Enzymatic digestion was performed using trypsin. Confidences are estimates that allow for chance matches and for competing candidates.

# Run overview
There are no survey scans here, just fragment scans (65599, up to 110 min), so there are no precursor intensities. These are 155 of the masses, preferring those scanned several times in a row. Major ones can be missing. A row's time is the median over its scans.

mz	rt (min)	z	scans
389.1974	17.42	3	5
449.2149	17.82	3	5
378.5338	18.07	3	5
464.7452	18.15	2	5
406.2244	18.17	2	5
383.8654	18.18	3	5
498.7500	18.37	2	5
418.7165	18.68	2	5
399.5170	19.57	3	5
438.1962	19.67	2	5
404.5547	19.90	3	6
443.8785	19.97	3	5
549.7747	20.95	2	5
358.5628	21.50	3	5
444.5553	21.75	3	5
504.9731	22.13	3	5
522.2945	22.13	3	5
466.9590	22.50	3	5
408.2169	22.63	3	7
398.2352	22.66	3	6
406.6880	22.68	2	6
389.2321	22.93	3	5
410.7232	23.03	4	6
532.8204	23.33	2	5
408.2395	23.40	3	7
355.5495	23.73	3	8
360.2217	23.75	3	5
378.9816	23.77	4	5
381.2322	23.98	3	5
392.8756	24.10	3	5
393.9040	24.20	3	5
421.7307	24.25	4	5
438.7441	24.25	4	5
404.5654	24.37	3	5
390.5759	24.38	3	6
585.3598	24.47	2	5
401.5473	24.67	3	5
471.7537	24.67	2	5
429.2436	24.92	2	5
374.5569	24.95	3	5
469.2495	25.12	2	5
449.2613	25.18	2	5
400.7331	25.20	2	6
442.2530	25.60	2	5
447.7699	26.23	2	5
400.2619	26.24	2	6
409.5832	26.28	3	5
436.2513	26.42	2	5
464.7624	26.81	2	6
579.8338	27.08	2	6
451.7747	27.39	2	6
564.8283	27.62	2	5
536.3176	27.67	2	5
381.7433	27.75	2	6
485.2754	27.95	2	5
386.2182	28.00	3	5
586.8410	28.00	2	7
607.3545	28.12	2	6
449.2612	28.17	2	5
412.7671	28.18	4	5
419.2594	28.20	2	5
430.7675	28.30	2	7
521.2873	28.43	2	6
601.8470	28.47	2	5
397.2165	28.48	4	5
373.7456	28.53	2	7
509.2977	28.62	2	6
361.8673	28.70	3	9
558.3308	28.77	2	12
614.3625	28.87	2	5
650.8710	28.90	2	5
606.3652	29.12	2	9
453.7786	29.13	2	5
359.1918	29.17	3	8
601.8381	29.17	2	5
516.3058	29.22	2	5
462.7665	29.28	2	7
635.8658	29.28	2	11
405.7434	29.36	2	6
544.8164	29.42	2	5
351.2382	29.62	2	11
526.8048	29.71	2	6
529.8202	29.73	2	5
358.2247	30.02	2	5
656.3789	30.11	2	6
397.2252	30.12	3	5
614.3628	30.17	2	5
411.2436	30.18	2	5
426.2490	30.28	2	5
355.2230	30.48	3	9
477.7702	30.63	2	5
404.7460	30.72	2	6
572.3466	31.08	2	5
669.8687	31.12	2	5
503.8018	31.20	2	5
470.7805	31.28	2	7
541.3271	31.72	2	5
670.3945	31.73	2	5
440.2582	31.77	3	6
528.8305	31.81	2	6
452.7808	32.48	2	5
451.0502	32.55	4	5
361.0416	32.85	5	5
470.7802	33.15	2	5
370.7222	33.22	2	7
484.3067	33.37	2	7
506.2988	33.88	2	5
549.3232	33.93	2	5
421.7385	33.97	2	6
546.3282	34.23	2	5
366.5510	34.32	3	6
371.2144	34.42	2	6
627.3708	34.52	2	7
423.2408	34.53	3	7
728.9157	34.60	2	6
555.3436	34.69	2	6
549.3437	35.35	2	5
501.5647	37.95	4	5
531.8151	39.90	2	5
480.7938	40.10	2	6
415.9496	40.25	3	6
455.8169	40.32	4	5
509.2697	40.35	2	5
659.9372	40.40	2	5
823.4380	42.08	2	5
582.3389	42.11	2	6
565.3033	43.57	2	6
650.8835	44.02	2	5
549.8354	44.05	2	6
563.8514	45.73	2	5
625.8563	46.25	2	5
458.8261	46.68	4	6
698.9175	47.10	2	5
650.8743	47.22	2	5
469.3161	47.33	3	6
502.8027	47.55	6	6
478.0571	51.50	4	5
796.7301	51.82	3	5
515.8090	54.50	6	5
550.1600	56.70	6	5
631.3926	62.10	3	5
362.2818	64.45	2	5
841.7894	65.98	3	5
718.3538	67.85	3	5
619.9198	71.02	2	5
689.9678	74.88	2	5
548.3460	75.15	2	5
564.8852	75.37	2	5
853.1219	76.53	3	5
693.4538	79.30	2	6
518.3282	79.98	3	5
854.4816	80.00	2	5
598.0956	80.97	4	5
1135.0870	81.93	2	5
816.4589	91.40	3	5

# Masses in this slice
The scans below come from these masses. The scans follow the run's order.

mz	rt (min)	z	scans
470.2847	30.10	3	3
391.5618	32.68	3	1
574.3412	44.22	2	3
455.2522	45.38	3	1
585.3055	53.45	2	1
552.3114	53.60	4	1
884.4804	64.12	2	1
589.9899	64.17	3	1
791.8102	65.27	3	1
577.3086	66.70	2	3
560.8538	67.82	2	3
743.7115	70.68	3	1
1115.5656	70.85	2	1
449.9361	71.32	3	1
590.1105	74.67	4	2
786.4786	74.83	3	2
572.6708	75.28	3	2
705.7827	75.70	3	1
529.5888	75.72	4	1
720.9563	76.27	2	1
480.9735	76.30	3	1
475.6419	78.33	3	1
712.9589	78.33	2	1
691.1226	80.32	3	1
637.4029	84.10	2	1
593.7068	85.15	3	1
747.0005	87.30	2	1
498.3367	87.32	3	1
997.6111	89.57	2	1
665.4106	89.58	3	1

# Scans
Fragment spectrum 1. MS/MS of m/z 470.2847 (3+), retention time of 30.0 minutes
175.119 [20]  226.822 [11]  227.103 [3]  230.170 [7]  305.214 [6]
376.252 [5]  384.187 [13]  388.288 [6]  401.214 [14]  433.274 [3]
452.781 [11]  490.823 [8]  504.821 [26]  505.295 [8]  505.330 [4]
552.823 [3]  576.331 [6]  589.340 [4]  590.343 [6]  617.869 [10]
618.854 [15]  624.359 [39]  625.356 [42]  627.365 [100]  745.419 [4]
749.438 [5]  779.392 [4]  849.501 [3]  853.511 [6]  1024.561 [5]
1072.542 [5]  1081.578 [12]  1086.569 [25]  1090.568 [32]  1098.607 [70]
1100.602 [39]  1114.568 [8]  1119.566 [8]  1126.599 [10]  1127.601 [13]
Top hit: [+304.2071]-AEAK[+304.2071]PER, 95%
Peak labels: 175.119 is y1 | 305.214 is cleaved tag | 376.252 is b1 | 384.187 is y3-NH3 | 401.214 is y3 | 452.781 is y5++ | 504.821 is b4++ | 505.295 is b2 | 576.331 is b3 | 617.869 is b6++

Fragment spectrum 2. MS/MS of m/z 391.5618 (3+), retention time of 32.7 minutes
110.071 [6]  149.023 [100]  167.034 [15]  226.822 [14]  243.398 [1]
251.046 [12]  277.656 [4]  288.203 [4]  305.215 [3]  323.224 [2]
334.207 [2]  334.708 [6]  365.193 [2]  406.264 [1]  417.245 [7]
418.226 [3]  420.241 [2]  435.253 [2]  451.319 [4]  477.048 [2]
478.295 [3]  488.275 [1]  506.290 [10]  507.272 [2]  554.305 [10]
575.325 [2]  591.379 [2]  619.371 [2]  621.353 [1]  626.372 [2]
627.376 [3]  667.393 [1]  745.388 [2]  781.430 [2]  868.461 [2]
Top hit: [+304.2071]-SNIHELR, 99%
Peak labels: 110.071 is immonium H | 277.656 is y4++ | 288.203 is y2 | 305.215 is cleaved tag | 365.193 is internal NIH | 417.245 is y3 | 478.295 is a2 | 488.275 is b2-H2O | 506.290 is b2 | 554.305 is y4 | 591.379 is a3 | 619.371 is b3 | 667.393 is y5 | 781.430 is y6

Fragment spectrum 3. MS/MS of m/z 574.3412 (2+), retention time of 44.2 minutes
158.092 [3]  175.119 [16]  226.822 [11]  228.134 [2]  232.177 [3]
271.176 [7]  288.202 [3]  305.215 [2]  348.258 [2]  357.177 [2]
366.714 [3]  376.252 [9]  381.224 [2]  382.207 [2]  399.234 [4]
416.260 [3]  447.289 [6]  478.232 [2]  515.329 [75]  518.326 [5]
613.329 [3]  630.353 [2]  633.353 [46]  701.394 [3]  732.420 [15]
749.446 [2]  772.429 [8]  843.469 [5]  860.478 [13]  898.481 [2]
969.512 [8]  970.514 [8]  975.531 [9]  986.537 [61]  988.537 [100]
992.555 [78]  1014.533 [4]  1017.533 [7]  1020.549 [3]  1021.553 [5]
Top hit: [+304.2071]-AAADVQLR, 99%
Peak labels: 158.092 is y1-NH3 | 175.119 is y1 | 228.134 is internal VQ | 271.176 is y2-NH3 | 288.202 is y2 | 305.215 is cleaved tag | 348.258 is a1 | 357.177 is internal AADV | 376.252 is b1 | 399.234 is y3-NH3 | 416.260 is y3 | 447.289 is b2 | 515.329 is y4 | 518.326 is b3 | 613.329 is y5-NH3 | 630.353 is y5 | 633.353 is b4 | 701.394 is y6 | 732.420 is b5 | 772.429 is y7 | 860.478 is b6

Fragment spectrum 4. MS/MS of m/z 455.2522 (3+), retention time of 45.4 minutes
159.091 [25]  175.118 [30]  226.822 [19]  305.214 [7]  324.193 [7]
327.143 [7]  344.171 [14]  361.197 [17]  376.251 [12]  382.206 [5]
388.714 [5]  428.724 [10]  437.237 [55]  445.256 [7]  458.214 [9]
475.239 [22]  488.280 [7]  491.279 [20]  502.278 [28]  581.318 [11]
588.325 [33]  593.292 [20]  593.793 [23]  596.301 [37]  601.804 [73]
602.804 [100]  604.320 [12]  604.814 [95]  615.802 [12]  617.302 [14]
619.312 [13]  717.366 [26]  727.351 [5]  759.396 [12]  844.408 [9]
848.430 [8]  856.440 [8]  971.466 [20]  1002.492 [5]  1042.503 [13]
Top hit: [+304.2071]-ADRELNWR, 99%
Peak labels: 159.091 is immonium W | 175.118 is y1 | 305.214 is cleaved tag | 324.193 is b3++ | 344.171 is y2-NH3 | 361.197 is y2 | 376.251 is b1 | 388.714 is b4++ | 428.724 is y6-NH3++ | 437.237 is y6++ | 445.256 is b5++ | 458.214 is y3-NH3 | 475.239 is y3 | 491.279 is b2 | 502.278 is b6++ | 588.325 is y4 | 717.366 is y5 | 759.396 is b4-NH3 | 856.440 is y6-NH3 | 971.466 is y7-NH3

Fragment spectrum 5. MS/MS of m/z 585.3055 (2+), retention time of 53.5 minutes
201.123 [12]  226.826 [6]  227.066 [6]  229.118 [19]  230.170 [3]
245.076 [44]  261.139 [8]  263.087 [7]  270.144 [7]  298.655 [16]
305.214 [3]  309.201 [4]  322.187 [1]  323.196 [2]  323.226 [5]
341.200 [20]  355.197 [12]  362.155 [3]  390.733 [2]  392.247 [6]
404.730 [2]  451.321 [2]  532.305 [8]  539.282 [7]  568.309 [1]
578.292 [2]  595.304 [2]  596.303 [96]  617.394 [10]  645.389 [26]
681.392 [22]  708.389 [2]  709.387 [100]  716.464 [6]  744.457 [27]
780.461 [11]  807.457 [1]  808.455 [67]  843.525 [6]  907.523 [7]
Top hit: [+304.2071]-SM[+15.9949]GLVVED, 99%
Peak labels: 201.123 is internal VE-CO | 229.118 is internal VE | 245.076 is y2-H2O | 263.087 is y2 | 305.214 is cleaved tag | 362.155 is y3 | 392.247 is b1 | 532.305 is b3-CH4SO | 539.282 is b2 | 568.309 is a3 | 578.292 is b3-H2O | 596.303 is b3 | 645.389 is b4-CH4SO | 681.392 is a4 | 709.387 is b4 | 744.457 is b5-CH4SO | 780.461 is a5 | 808.455 is b5 | 843.525 is b6-CH4SO | 907.523 is b6

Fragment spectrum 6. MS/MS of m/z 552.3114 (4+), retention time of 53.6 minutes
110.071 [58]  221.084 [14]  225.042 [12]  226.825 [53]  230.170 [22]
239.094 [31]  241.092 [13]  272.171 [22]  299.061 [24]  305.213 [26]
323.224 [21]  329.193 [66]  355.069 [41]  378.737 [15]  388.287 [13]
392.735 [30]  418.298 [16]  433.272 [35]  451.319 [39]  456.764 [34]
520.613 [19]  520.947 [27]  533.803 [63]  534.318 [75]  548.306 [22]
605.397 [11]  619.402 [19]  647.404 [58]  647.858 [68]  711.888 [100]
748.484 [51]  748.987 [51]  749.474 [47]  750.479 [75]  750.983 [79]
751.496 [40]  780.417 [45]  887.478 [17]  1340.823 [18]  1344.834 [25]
Top hit: [+304.2071]-QTLHQVEPLREIEPGR, 90%
Peak labels: 110.071 is immonium H | 305.213 is cleaved tag | 329.193 is y3 | 392.735 is b4++ | 433.272 is b1 | 456.764 is b5++ | 520.613 is y13+++ | 520.947 is y13+++ iso1 | 533.803 is y9++ | 534.318 is b2 | 647.404 is b3 | 647.858 is y11++ | 711.888 is y12++ | 780.417 is y13++ | 887.478 is y15++

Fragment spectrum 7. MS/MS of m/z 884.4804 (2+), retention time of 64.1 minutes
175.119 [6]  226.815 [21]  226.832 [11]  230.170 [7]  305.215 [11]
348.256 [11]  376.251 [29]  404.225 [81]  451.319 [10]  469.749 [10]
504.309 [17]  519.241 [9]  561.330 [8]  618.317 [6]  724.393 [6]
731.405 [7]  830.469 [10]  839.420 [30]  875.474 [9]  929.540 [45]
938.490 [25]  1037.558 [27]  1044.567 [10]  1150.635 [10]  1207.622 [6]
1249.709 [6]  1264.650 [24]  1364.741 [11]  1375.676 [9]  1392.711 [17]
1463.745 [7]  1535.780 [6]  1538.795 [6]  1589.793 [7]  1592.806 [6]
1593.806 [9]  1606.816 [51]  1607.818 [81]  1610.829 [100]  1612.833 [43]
Top hit: [+304.2071]-AQGYDVVIVDTAGR, 99%
Peak labels: 175.119 is y1 | 305.215 is cleaved tag | 348.256 is a1 | 376.251 is b1 | 404.225 is y4 | 504.309 is b2 | 561.330 is b3 | 618.317 is y6 | 724.393 is b4 | 731.405 is y7 | 830.469 is y8 | 839.420 is b5 | 875.474 is precursor-H2O++ | 929.540 is y9 | 938.490 is b6 | 1037.558 is b7 | 1044.567 is y10 | 1150.635 is b8 | 1207.622 is y11 | 1249.709 is b9 | 1264.650 is y12 | 1364.741 is b10 | 1375.676 is y13-NH3 | 1392.711 is y13

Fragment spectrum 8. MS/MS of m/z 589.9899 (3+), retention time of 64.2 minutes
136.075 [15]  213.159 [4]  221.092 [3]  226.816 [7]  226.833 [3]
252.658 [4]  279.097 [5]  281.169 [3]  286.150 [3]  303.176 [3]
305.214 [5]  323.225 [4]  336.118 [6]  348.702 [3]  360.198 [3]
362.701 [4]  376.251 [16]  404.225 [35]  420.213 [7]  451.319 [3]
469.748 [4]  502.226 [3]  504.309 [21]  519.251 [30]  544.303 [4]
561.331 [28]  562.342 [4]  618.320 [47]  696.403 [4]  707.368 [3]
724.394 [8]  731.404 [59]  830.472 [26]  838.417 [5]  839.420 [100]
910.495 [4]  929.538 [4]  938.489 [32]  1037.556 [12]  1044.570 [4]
The same neutral mass as scan 7, in a different charge state and at about the same time. Recurring here: that scan's b6, b7, y4, y6, y7, y8, y9 and y10.
Top hit: [+304.2071]-AQGYDVVIVDTAGR, 99%
Peak labels: 136.075 is immonium Y | 213.159 is internal VI | 221.092 is internal GY | 279.097 is internal YD | 286.150 is y3-NH3 | 303.176 is y3 | 305.214 is cleaved tag | 336.118 is internal GYD | 376.251 is b1 | 404.225 is y4 | 502.226 is y5-NH3 | 504.309 is b2 | 519.251 is y5 | 544.303 is b3-NH3 | 561.331 is b3 | 618.320 is y6 | 696.403 is a4 | 707.368 is b4-NH3 | 724.394 is b4 | 731.404 is y7 | 830.472 is y8 | 839.420 is b5 | 910.495 is a6 | 929.538 is y9 | 938.489 is b6 | 1037.556 is b7 | 1044.570 is y10

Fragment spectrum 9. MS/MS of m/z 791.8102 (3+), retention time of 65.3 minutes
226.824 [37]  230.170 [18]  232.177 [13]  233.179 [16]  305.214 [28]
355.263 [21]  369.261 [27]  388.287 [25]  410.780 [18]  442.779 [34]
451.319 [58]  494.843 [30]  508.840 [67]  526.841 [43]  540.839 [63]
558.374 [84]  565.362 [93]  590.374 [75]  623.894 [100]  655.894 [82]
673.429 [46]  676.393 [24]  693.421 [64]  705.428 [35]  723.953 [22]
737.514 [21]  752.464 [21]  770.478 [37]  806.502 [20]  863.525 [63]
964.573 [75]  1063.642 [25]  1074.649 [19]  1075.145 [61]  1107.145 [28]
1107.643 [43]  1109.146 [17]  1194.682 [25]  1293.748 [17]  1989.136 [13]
Top hit: [+304.2071]-K[+304.2071]M[+15.9949]PVVMVTGLQNK[+304.2071], 99%
Peak labels: 305.214 is cleaved tag | 369.261 is b1++ | 442.779 is b2++ | 451.319 is y1 | 540.839 is b4++ | 565.362 is y2 | 590.374 is b5++ | 655.894 is b6++ | 676.393 is y3-NH3 | 693.421 is y3 | 705.428 is b7++ | 737.514 is b1 | 770.478 is precursor-CH4SO+++ | 806.502 is y4 | 863.525 is y5 | 964.573 is y6 | 1063.642 is y7 | 1194.682 is y8 | 1293.748 is y9

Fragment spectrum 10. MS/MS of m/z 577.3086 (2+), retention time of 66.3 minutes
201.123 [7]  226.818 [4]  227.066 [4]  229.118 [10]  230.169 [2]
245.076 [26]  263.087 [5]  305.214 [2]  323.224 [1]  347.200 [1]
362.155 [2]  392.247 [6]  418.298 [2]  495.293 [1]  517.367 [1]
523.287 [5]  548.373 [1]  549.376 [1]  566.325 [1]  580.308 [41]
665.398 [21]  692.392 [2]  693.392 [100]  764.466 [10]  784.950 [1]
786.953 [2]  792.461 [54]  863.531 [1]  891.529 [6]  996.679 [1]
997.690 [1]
Against scan 5, the neutral mass is about 15.99 Da lighter. Recurring here: that scan's b1, y2 and y3. Shifted by that mass: scan 5's b2 to 523.287, b3 to 580.308, b4 to 693.392, b5 to 792.461, b6 to 891.529.
Top hit: [+304.2071]-SMGLVVED, 99%
Peak labels: 201.123 is internal VE-CO | 229.118 is internal VE | 245.076 is y2-H2O | 263.087 is y2 | 305.214 is cleaved tag | 362.155 is y3 | 392.247 is b1 | 495.293 is a2 | 523.287 is b2 | 580.308 is b3 | 665.398 is a4 | 693.392 is b4 | 764.466 is a5 | 792.461 is b5 | 863.531 is a6 | 891.529 is b6

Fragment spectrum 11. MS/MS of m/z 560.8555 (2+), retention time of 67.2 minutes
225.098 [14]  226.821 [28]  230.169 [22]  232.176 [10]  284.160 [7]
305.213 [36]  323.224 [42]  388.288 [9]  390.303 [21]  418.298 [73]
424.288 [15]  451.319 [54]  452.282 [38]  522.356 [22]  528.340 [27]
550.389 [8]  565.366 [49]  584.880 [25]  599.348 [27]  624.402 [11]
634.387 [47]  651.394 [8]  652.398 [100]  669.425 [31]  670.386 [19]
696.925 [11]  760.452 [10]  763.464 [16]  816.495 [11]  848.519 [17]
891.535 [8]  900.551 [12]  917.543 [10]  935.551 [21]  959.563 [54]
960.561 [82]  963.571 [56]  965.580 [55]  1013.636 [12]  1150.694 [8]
Top hit: no peptide assigned

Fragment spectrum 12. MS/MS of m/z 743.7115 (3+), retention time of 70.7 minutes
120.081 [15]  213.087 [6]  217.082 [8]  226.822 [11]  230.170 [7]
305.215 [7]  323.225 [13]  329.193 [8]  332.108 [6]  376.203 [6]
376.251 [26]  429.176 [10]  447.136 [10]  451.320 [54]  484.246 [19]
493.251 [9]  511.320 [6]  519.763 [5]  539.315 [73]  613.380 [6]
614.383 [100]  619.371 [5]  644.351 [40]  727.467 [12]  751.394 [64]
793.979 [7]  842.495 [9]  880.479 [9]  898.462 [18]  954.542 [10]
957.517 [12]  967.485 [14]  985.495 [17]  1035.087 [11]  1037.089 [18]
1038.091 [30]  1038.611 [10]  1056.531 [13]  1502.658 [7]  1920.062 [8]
Top hit: [+304.2071]-AYPDFSASEDDIYK[+304.2071], 99%
Peak labels: 120.081 is immonium F | 213.087 is internal PD | 217.082 is internal SE | 305.215 is cleaved tag | 332.108 is internal SED | 376.251 is b1 | 447.136 is internal SEDD | 451.320 is y1 | 511.320 is a2 | 539.315 is b2 | 614.383 is y2 | 727.467 is y3 | 751.394 is b4 | 842.495 is y4 | 898.462 is b5 | 957.517 is y5 | 967.485 is b6-H2O | 985.495 is b6 | 1056.531 is b7 | 1502.658 is b11

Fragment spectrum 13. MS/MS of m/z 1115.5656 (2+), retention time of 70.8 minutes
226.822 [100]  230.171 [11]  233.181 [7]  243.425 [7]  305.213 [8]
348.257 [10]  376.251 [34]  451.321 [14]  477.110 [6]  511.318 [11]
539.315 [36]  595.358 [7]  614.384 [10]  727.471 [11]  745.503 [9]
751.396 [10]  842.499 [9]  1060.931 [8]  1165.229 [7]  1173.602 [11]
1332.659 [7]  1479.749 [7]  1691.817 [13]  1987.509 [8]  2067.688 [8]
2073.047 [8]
Top hit: [+304.2071]-AYPDFSASEDDIYK[+304.2071] at M+1, 99%
Peak labels: 305.213 is cleaved tag | 348.257 is a1 | 376.251 is b1 | 451.321 is y1 | 511.318 is a2 | 539.315 is b2 | 614.384 is y2 | 727.471 is y3 | 751.396 is b4 | 842.499 is y4 | 1173.602 is y7

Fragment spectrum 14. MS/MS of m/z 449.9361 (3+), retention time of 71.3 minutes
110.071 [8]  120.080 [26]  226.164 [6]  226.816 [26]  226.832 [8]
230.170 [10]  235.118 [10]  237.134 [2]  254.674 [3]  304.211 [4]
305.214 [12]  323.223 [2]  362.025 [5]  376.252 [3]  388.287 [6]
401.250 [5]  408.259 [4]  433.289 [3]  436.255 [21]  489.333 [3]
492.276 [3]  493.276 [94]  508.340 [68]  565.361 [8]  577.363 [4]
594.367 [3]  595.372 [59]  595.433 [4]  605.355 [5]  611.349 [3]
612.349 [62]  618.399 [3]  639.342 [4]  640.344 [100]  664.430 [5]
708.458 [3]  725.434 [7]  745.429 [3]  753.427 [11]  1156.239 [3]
Top hit: [+304.2071]-MGFLSGK[+304.2071], 99%
Peak labels: 120.080 is immonium F | 226.164 is y1++ | 254.674 is y2++ | 305.214 is cleaved tag | 408.259 is a1 | 436.255 is b1 | 493.276 is b2 | 508.340 is y2 | 577.363 is y3-H2O | 595.372 is y3 | 612.349 is a3 | 640.344 is b3 | 708.458 is y4 | 725.434 is a4 | 753.427 is b4

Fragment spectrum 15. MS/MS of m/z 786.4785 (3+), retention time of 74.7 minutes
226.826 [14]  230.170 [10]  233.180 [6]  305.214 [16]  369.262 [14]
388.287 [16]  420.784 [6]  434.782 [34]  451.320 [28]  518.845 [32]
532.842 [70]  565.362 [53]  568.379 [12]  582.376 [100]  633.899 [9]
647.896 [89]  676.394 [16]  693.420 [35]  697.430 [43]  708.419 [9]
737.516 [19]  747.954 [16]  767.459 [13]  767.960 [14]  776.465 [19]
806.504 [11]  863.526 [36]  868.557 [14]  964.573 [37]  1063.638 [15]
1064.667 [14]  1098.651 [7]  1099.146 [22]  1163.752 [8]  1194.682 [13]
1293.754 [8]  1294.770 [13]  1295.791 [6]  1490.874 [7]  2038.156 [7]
Relative to scan 9, this peptide measures about 16.00 Da lighter. The peaks in common include scan 9's y2, y3, y4, y5, y6, y7, y8 and y9. Moved by the same mass, divided by the ion's charge: scan 9's b2++ to 434.782, b4++ to 532.842, b5++ to 582.376, b6++ to 647.896, b7++ to 697.430.
Top hit: [+304.2071]-K[+304.2071]MPVVMVTGLQNK[+304.2071], 99%
Peak labels: 305.214 is cleaved tag | 369.262 is b1++ | 434.782 is b2++ | 451.320 is y1 | 532.842 is b4++ | 565.362 is y2 | 582.376 is b5++ | 647.896 is b6++ | 676.394 is y3-NH3 | 693.420 is y3 | 697.430 is b7++ | 737.516 is b1 | 747.954 is b8++ | 767.459 is b9-H2O++ | 767.960 is b9-H2O++ iso1 | 776.465 is b9++ | 806.504 is y4 | 863.526 is y5 | 868.557 is b2 | 964.573 is y6 | 1063.638 is y7 | 1064.667 is b4 | 1163.752 is b5 | 1194.682 is y8 | 1293.754 is y9

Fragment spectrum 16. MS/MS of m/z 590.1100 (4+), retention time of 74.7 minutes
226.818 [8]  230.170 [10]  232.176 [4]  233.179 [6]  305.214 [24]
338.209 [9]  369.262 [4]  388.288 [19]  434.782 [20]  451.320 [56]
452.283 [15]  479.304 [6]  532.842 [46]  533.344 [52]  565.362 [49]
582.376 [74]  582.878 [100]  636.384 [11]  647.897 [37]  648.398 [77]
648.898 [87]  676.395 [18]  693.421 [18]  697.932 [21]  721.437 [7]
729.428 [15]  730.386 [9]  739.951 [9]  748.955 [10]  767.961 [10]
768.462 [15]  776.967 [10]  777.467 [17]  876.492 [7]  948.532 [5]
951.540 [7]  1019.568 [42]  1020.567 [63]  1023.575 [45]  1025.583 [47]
Same neutral mass as scan 15, at another charge and at about the same time. Shared peaks include scan 15's b1++, b2++, b4++, b5++, b6++, y1, y2 and y3.
Top hit: [+304.2071]-K[+304.2071]MPVVMVTGLQNK[+304.2071], 99%
Peak labels: 305.214 is cleaved tag | 369.262 is b1++ | 434.782 is b2++ | 451.320 is y1 | 532.842 is b4++ | 533.344 is b4++ iso1 | 565.362 is y2 | 582.376 is b5++ | 582.878 is b5++ iso1 | 647.897 is b6++ | 676.395 is y3-NH3 | 693.421 is y3

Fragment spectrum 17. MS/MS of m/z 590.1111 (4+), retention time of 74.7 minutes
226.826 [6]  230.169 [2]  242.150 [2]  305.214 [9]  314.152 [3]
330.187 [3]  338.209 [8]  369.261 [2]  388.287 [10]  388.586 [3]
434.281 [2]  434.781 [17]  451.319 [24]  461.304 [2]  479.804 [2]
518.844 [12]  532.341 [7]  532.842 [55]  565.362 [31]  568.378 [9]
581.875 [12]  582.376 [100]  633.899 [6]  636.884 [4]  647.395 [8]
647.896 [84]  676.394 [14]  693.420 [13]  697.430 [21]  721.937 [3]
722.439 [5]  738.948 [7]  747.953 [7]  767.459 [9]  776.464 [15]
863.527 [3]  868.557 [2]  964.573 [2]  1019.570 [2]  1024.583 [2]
The same neutral mass as scan 15, in a different charge state and at about the same time. The peaks in common include scan 15's b7++, b8++, b9++, y1, y2, y3, y5 and y6.
Top hit: [+304.2071]-K[+304.2071]MPVVMVTGLQNK[+304.2071], 99%
Peak labels: 242.150 is internal LQ | 305.214 is cleaved tag | 369.261 is b1++ | 434.781 is b2++ | 451.319 is y1 | 532.842 is b4++ | 565.362 is y2 | 582.376 is b5++ | 647.896 is b6++ | 676.394 is y3-NH3 | 693.420 is y3 | 697.430 is b7++ | 738.948 is b8-H2O++ | 747.953 is b8++ | 767.459 is b9-H2O++ | 776.464 is b9++ | 863.527 is y5 | 868.557 is b2 | 964.573 is y6

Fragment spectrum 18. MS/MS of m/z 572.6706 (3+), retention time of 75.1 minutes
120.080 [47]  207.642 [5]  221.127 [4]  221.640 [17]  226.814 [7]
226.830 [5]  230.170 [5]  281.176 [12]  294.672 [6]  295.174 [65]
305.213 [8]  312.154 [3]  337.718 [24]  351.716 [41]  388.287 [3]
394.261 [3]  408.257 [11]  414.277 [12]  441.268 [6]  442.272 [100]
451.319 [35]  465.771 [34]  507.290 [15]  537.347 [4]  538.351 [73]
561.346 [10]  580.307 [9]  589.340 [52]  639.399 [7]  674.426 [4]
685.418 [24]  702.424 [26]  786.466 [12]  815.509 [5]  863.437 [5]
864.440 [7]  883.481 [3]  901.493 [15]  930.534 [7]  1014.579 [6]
Top hit: [+304.2071]-HFLLDTFSK[+304.2071], 99%
Peak labels: 120.080 is immonium F | 221.640 is b1++ | 295.174 is b2++ | 305.213 is cleaved tag | 351.716 is b3++ | 408.257 is b4++ | 414.277 is a1 | 442.272 is b1 | 451.319 is y1 | 465.771 is b5++ | 507.290 is b6-H2O++ | 538.351 is y2 | 561.346 is a2 | 589.340 is b2 | 674.426 is a3 | 685.418 is y3 | 702.424 is b3 | 786.466 is y4 | 815.509 is b4 | 883.481 is y5-H2O | 901.493 is y5 | 930.534 is b5 | 1014.579 is y6

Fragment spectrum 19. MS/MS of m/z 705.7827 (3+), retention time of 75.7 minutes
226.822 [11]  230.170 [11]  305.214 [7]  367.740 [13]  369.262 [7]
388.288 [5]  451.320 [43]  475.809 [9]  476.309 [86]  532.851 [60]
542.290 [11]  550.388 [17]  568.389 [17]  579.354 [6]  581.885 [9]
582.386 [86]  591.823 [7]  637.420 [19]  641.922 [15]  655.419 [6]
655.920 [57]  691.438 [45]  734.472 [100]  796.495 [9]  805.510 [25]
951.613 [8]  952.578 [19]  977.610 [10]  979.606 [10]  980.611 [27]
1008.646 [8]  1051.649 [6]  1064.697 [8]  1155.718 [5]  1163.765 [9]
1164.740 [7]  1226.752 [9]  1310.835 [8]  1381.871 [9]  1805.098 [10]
Top hit: [+304.2071]-K[+304.2071]VDLVFAPSVK[+304.2071], 99%
Peak labels: 305.214 is cleaved tag | 367.740 is y4++ | 369.262 is b1++ | 451.320 is y1 | 476.309 is b3++ | 532.851 is b4++ | 550.388 is y2 | 582.386 is b5++ | 637.420 is y3 | 655.920 is b6++ | 691.438 is b7++ | 734.472 is y4 | 805.510 is y5 | 951.613 is b3 | 952.578 is y6 | 1051.649 is y7 | 1064.697 is b4 | 1163.765 is b5 | 1164.740 is y8 | 1310.835 is b6 | 1381.871 is b7

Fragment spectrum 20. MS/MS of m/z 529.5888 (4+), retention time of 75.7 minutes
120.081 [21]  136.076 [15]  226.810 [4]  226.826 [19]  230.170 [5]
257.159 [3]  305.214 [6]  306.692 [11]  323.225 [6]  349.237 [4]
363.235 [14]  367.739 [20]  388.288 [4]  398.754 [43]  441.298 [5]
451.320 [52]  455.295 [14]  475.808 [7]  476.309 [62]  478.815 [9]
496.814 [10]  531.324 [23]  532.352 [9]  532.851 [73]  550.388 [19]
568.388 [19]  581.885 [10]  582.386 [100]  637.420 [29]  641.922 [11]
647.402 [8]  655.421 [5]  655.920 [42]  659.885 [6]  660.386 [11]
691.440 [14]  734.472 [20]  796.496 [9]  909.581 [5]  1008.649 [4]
Same neutral mass as scan 19, at another charge and at about the same time. The peaks in common include scan 19's b5++, b6++, b7++, y1, y2, y3, y4 and y4++.
Top hit: [+304.2071]-K[+304.2071]VDLVFAPSVK[+304.2071], 99%
Peak labels: 120.081 is immonium F | 305.214 is cleaved tag | 367.739 is y4++ | 451.320 is y1 | 476.309 is b3++ | 532.851 is b4++ | 550.388 is y2 | 582.386 is b5++ | 637.420 is y3 | 647.402 is b6-NH3++ | 655.920 is b6++ | 691.440 is b7++ | 734.472 is y4

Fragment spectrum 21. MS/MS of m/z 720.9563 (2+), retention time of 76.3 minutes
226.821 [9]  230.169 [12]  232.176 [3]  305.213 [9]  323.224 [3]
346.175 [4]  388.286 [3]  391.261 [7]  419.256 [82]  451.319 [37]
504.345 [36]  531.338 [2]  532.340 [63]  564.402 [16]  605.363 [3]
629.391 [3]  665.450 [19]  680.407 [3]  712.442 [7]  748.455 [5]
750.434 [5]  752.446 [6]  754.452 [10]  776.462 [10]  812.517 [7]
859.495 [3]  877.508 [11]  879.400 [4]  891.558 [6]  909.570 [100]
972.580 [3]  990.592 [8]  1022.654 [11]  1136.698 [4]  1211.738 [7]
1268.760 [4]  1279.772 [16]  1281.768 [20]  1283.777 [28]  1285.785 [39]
Top hit: [+304.2071]-NIPFTLK[+304.2071], 99%
Peak labels: 305.213 is cleaved tag | 346.175 is internal PFT | 391.261 is a1 | 419.256 is b1 | 451.319 is y1 | 504.345 is a2 | 532.340 is b2 | 564.402 is y2 | 629.391 is b3 | 665.450 is y3 | 712.442 is precursor-NH3++ | 776.462 is b4 | 812.517 is y4 | 859.495 is b5-H2O | 877.508 is b5 | 891.558 is y5-H2O | 909.570 is y5 | 972.580 is b6-H2O | 990.592 is b6 | 1022.654 is y6

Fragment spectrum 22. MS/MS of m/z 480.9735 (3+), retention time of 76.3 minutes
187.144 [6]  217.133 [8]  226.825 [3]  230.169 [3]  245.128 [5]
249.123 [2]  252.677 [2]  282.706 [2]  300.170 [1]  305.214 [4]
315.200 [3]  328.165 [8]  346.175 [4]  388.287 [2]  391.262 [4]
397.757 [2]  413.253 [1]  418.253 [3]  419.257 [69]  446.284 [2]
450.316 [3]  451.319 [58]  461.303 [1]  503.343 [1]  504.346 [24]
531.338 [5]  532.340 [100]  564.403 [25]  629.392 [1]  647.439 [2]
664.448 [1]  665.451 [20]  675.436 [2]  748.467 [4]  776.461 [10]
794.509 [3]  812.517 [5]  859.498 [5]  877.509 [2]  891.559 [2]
Same neutral mass as scan 21, at another charge and at about the same time. The peaks in common include scan 21's b2, b3, b4, b5, y1, y2, y3 and y4.
Top hit: [+304.2071]-NIPFTLK[+304.2071], 99%
Peak labels: 217.133 is internal PF-CO | 245.128 is internal PF | 249.123 is internal FT | 282.706 is y2++ | 305.214 is cleaved tag | 328.165 is internal PFT-H2O | 346.175 is internal PFT | 391.262 is a1 | 397.757 is y4-H2O++ | 419.257 is b1 | 446.284 is y5-H2O++ | 451.319 is y1 | 504.346 is a2 | 532.340 is b2 | 564.403 is y2 | 629.392 is b3 | 647.439 is y3-H2O | 665.451 is y3 | 748.467 is a4 | 776.461 is b4 | 794.509 is y4-H2O | 812.517 is y4 | 859.498 is b5-H2O | 877.509 is b5 | 891.559 is y5-H2O

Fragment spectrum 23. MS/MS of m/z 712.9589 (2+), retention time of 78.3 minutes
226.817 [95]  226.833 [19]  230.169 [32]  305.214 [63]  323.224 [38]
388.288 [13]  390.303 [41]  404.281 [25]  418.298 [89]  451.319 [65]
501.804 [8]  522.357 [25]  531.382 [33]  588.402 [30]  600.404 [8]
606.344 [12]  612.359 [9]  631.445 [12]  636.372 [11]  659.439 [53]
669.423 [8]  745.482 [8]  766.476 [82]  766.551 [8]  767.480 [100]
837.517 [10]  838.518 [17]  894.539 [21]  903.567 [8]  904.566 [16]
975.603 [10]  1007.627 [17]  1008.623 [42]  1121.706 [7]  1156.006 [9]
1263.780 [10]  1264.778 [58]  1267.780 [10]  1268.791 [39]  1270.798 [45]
Top hit: [+304.2071]-ILGAPFAK[+304.2071], 99%
Peak labels: 305.214 is cleaved tag | 390.303 is a1 | 418.298 is b1 | 451.319 is y1 | 522.357 is y2 | 531.382 is b2 | 588.402 is b3 | 631.445 is a4 | 659.439 is b4 | 669.423 is y3 | 766.476 is y4 | 837.517 is y5 | 894.539 is y6 | 903.567 is b6 | 1007.627 is y7

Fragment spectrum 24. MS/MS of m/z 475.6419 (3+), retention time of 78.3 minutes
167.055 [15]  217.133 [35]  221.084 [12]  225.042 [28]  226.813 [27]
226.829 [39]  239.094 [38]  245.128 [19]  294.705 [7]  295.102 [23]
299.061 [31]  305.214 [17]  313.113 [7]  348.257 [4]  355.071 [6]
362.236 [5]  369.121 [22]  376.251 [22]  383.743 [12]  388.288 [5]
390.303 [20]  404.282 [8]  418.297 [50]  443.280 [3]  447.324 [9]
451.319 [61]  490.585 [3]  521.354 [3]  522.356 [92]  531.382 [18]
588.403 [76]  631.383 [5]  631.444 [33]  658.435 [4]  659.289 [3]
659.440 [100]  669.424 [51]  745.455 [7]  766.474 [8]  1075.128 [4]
The same neutral mass as scan 23, in a different charge state and at about the same time. Shared peaks include scan 23's b1, b2, b3, b4, y1, y2, y3 and y4.
Top hit: [+304.2071]-ILGAPFAK[+304.2071], 99%
Peak labels: 217.133 is internal PF-CO | 245.128 is internal PF | 305.214 is cleaved tag | 383.743 is y4++ | 390.303 is a1 | 418.297 is b1 | 451.319 is y1 | 522.356 is y2 | 531.382 is b2 | 588.403 is b3 | 631.444 is a4 | 659.440 is b4 | 669.424 is y3 | 766.474 is y4

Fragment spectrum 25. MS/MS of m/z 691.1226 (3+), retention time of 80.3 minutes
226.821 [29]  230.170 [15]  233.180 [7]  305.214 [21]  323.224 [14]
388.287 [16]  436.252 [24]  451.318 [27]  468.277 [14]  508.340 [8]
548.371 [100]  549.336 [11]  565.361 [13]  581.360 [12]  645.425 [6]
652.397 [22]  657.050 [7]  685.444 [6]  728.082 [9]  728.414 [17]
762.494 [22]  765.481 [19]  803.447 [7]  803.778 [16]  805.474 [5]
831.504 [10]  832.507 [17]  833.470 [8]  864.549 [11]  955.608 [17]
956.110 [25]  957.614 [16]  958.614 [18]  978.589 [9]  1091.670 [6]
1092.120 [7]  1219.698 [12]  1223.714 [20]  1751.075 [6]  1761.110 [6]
Top hit: [+304.2071]-YLAIVNLK[+304.2071]PK[+304.2071], 99%
Peak labels: 305.214 is cleaved tag | 451.318 is y1 | 468.277 is b1 | 548.371 is y2 | 581.360 is b2 | 645.425 is y6-NH3++ | 652.397 is b3 | 685.444 is precursor-NH3+++ | 762.494 is b8++ | 765.481 is b4 | 864.549 is b5 | 978.589 is b6 | 1091.670 is b7

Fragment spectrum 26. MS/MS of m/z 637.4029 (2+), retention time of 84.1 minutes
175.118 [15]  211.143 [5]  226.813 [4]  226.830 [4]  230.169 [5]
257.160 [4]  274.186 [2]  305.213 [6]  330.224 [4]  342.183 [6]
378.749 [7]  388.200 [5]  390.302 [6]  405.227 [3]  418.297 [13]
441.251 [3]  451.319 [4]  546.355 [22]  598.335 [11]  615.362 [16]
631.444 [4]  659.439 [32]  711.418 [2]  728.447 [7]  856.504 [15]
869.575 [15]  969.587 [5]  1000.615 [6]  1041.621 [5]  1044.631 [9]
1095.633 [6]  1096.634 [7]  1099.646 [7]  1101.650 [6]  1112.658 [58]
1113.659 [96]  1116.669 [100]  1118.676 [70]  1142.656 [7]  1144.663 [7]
Top hit: [+304.2071]-LQLPLMVR, 99%
Peak labels: 175.118 is y1 | 257.160 is y2-NH3 | 274.186 is y2 | 305.213 is cleaved tag | 342.183 is internal PLM | 388.200 is y3-NH3 | 390.302 is a1 | 405.227 is y3 | 418.297 is b1 | 441.251 is internal PLMV | 546.355 is b2 | 598.335 is y5-NH3 | 615.362 is y5 | 631.444 is a3 | 659.439 is b3 | 711.418 is y6-NH3 | 728.447 is y6 | 856.504 is y7 | 869.575 is b5 | 1000.615 is b6

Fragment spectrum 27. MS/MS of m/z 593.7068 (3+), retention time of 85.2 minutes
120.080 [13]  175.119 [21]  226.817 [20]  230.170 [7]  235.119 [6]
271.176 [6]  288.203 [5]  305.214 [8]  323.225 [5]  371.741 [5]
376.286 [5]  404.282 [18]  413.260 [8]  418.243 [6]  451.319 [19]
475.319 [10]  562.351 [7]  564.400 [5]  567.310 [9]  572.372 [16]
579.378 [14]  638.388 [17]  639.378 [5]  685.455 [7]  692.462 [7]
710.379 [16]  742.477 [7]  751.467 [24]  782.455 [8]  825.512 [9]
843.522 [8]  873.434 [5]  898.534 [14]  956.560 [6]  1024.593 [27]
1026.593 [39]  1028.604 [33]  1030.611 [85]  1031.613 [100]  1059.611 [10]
Top hit: [+304.2071]-VPALGTMLIQK[+304.2071], 99%
Peak labels: 305.214 is cleaved tag | 376.286 is a1 | 404.282 is b1 | 451.319 is y1 | 562.351 is y2-NH3 | 572.372 is b3 | 579.378 is y2 | 685.455 is b4 | 692.462 is y3 | 742.477 is b5 | 825.512 is b6-H2O | 843.522 is b6 | 956.560 is b7-H2O

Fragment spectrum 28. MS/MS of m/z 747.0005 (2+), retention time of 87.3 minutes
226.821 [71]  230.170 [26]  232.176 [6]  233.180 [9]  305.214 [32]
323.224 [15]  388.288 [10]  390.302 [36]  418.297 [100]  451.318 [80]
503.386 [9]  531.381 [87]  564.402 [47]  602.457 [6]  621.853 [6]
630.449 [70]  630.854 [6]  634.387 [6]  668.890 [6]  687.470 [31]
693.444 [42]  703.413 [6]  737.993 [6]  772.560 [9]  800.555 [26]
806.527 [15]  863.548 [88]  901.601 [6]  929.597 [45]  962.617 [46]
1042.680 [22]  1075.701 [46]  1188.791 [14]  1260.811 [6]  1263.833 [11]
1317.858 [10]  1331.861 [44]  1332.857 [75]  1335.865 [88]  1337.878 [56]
Top hit: [+304.2071]-LLVGLELK[+304.2071], 99%
Peak labels: 305.214 is cleaved tag | 390.302 is a1 | 418.297 is b1 | 451.318 is y1 | 503.386 is a2 | 531.381 is b2 | 564.402 is y2 | 602.457 is a3 | 630.449 is b3 | 687.470 is b4 | 693.444 is y3 | 737.993 is precursor-H2O++ | 772.560 is a5 | 800.555 is b5 | 806.527 is y4 | 863.548 is y5 | 901.601 is a6 | 929.597 is b6 | 962.617 is y6 | 1042.680 is b7 | 1075.701 is y7

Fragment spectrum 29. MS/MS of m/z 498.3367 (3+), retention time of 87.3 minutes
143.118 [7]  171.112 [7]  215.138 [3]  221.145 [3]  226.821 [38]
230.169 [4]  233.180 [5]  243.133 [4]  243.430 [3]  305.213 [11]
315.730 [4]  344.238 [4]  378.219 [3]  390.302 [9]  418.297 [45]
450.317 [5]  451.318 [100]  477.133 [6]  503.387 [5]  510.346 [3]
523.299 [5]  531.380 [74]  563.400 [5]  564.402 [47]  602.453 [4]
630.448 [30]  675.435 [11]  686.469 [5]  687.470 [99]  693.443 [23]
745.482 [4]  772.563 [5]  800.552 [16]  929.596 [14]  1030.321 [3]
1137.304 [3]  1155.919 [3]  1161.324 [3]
The same neutral mass as scan 28, at another charge and at about the same time. Shared peaks include scan 28's b2, b3, b4, b5, b6, y1, y2 and y3.
Top hit: [+304.2071]-LLVGLELK[+304.2071], 99%
Peak labels: 143.118 is internal GL-CO | 171.112 is internal GL | 215.138 is internal LE-CO | 243.133 is internal LE | 305.213 is cleaved tag | 390.302 is a1 | 418.297 is b1 | 451.318 is y1 | 503.387 is a2 | 531.380 is b2 | 564.402 is y2 | 602.453 is a3 | 630.448 is b3 | 675.435 is y3-H2O | 687.470 is b4 | 693.443 is y3 | 772.563 is a5 | 800.552 is b5 | 929.596 is b6

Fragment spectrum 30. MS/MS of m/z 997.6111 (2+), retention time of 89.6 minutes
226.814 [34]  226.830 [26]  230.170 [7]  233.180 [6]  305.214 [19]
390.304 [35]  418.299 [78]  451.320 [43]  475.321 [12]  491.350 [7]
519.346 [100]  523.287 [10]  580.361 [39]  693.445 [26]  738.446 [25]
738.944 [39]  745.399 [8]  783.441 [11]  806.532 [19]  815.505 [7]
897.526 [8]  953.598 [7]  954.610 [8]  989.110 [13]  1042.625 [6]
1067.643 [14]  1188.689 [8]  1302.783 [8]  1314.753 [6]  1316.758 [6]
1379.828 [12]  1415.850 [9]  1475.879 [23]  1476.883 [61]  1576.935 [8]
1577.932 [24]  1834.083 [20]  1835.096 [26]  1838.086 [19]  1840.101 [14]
Top hit: [+304.2071]-ITPPTLNFLIEK[+304.2071], 99%
Peak labels: 305.214 is cleaved tag | 390.304 is a1 | 418.299 is b1 | 451.320 is y1 | 491.350 is a2 | 519.346 is b2 | 523.287 is internal PPTLN | 580.361 is y2 | 693.445 is y3 | 738.446 is y10++ | 738.944 is y10++ iso1 | 806.532 is y4 | 953.598 is y5 | 1067.643 is y6 | 1188.689 is b8 | 1475.879 is y10 | 1576.935 is y11

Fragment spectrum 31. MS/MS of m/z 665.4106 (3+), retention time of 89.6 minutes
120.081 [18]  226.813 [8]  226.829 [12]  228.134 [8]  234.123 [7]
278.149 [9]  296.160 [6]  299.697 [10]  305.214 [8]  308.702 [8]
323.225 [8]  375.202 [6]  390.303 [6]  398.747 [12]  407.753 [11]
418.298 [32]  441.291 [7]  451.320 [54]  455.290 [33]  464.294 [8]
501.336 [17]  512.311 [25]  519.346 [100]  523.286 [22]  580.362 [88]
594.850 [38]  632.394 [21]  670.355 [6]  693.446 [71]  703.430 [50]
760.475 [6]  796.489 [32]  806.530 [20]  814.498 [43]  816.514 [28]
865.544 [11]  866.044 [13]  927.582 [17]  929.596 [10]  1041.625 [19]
Same neutral mass as scan 30, in a different charge state and at about the same time. Recurring here: that scan's b1, b2, y1, y2, y3 and y4.
Top hit: [+304.2071]-ITPPTLNFLIEK[+304.2071], 99%
Peak labels: 120.081 is immonium F | 228.134 is internal LN | 278.149 is internal TPP-H2O | 296.160 is internal TPP | 305.214 is cleaved tag | 375.202 is internal LNF | 390.303 is a1 | 418.298 is b1 | 451.320 is y1 | 501.336 is b2-H2O | 519.346 is b2 | 523.286 is internal PPTLN | 580.362 is y2 | 670.355 is internal PPTLNF | 693.446 is y3 | 796.489 is b5-H2O | 806.530 is y4 | 814.498 is b5 | 927.582 is b6 | 1041.625 is b7

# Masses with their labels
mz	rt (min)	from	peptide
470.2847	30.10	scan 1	[+304.2071]-AEAK[+304.2071]PER
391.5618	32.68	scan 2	[+304.2071]-SNIHELR
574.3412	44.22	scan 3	[+304.2071]-AAADVQLR
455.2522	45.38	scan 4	[+304.2071]-ADRELNWR
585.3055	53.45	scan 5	[+304.2071]-SM[+15.9949]GLVVED
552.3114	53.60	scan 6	[+304.2071]-QTLHQVEPLREIEPGR
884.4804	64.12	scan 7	[+304.2071]-AQGYDVVIVDTAGR
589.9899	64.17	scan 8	[+304.2071]-AQGYDVVIVDTAGR
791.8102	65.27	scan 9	[+304.2071]-K[+304.2071]M[+15.9949]PVVMVTGLQNK[+304.2071]
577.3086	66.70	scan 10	[+304.2071]-SMGLVVED
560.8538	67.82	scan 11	unassigned
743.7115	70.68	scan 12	[+304.2071]-AYPDFSASEDDIYK[+304.2071]
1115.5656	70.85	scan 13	[+304.2071]-AYPDFSASEDDIYK[+304.2071] at M+1
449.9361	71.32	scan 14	[+304.2071]-MGFLSGK[+304.2071]
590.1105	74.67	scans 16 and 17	[+304.2071]-K[+304.2071]MPVVMVTGLQNK[+304.2071]
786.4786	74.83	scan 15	[+304.2071]-K[+304.2071]MPVVMVTGLQNK[+304.2071]
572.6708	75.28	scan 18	[+304.2071]-HFLLDTFSK[+304.2071]
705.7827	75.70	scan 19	[+304.2071]-K[+304.2071]VDLVFAPSVK[+304.2071]
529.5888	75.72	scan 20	[+304.2071]-K[+304.2071]VDLVFAPSVK[+304.2071]
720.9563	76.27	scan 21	[+304.2071]-NIPFTLK[+304.2071]
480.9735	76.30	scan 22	[+304.2071]-NIPFTLK[+304.2071]
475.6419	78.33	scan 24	[+304.2071]-ILGAPFAK[+304.2071]
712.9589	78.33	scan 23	[+304.2071]-ILGAPFAK[+304.2071]
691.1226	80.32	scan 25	[+304.2071]-YLAIVNLK[+304.2071]PK[+304.2071]
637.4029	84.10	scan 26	[+304.2071]-LQLPLMVR
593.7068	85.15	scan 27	[+304.2071]-VPALGTMLIQK[+304.2071]
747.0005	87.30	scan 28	[+304.2071]-LLVGLELK[+304.2071]
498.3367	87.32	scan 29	[+304.2071]-LLVGLELK[+304.2071]
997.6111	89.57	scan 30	[+304.2071]-ITPPTLNFLIEK[+304.2071]
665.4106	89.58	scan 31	[+304.2071]-ITPPTLNFLIEK[+304.2071]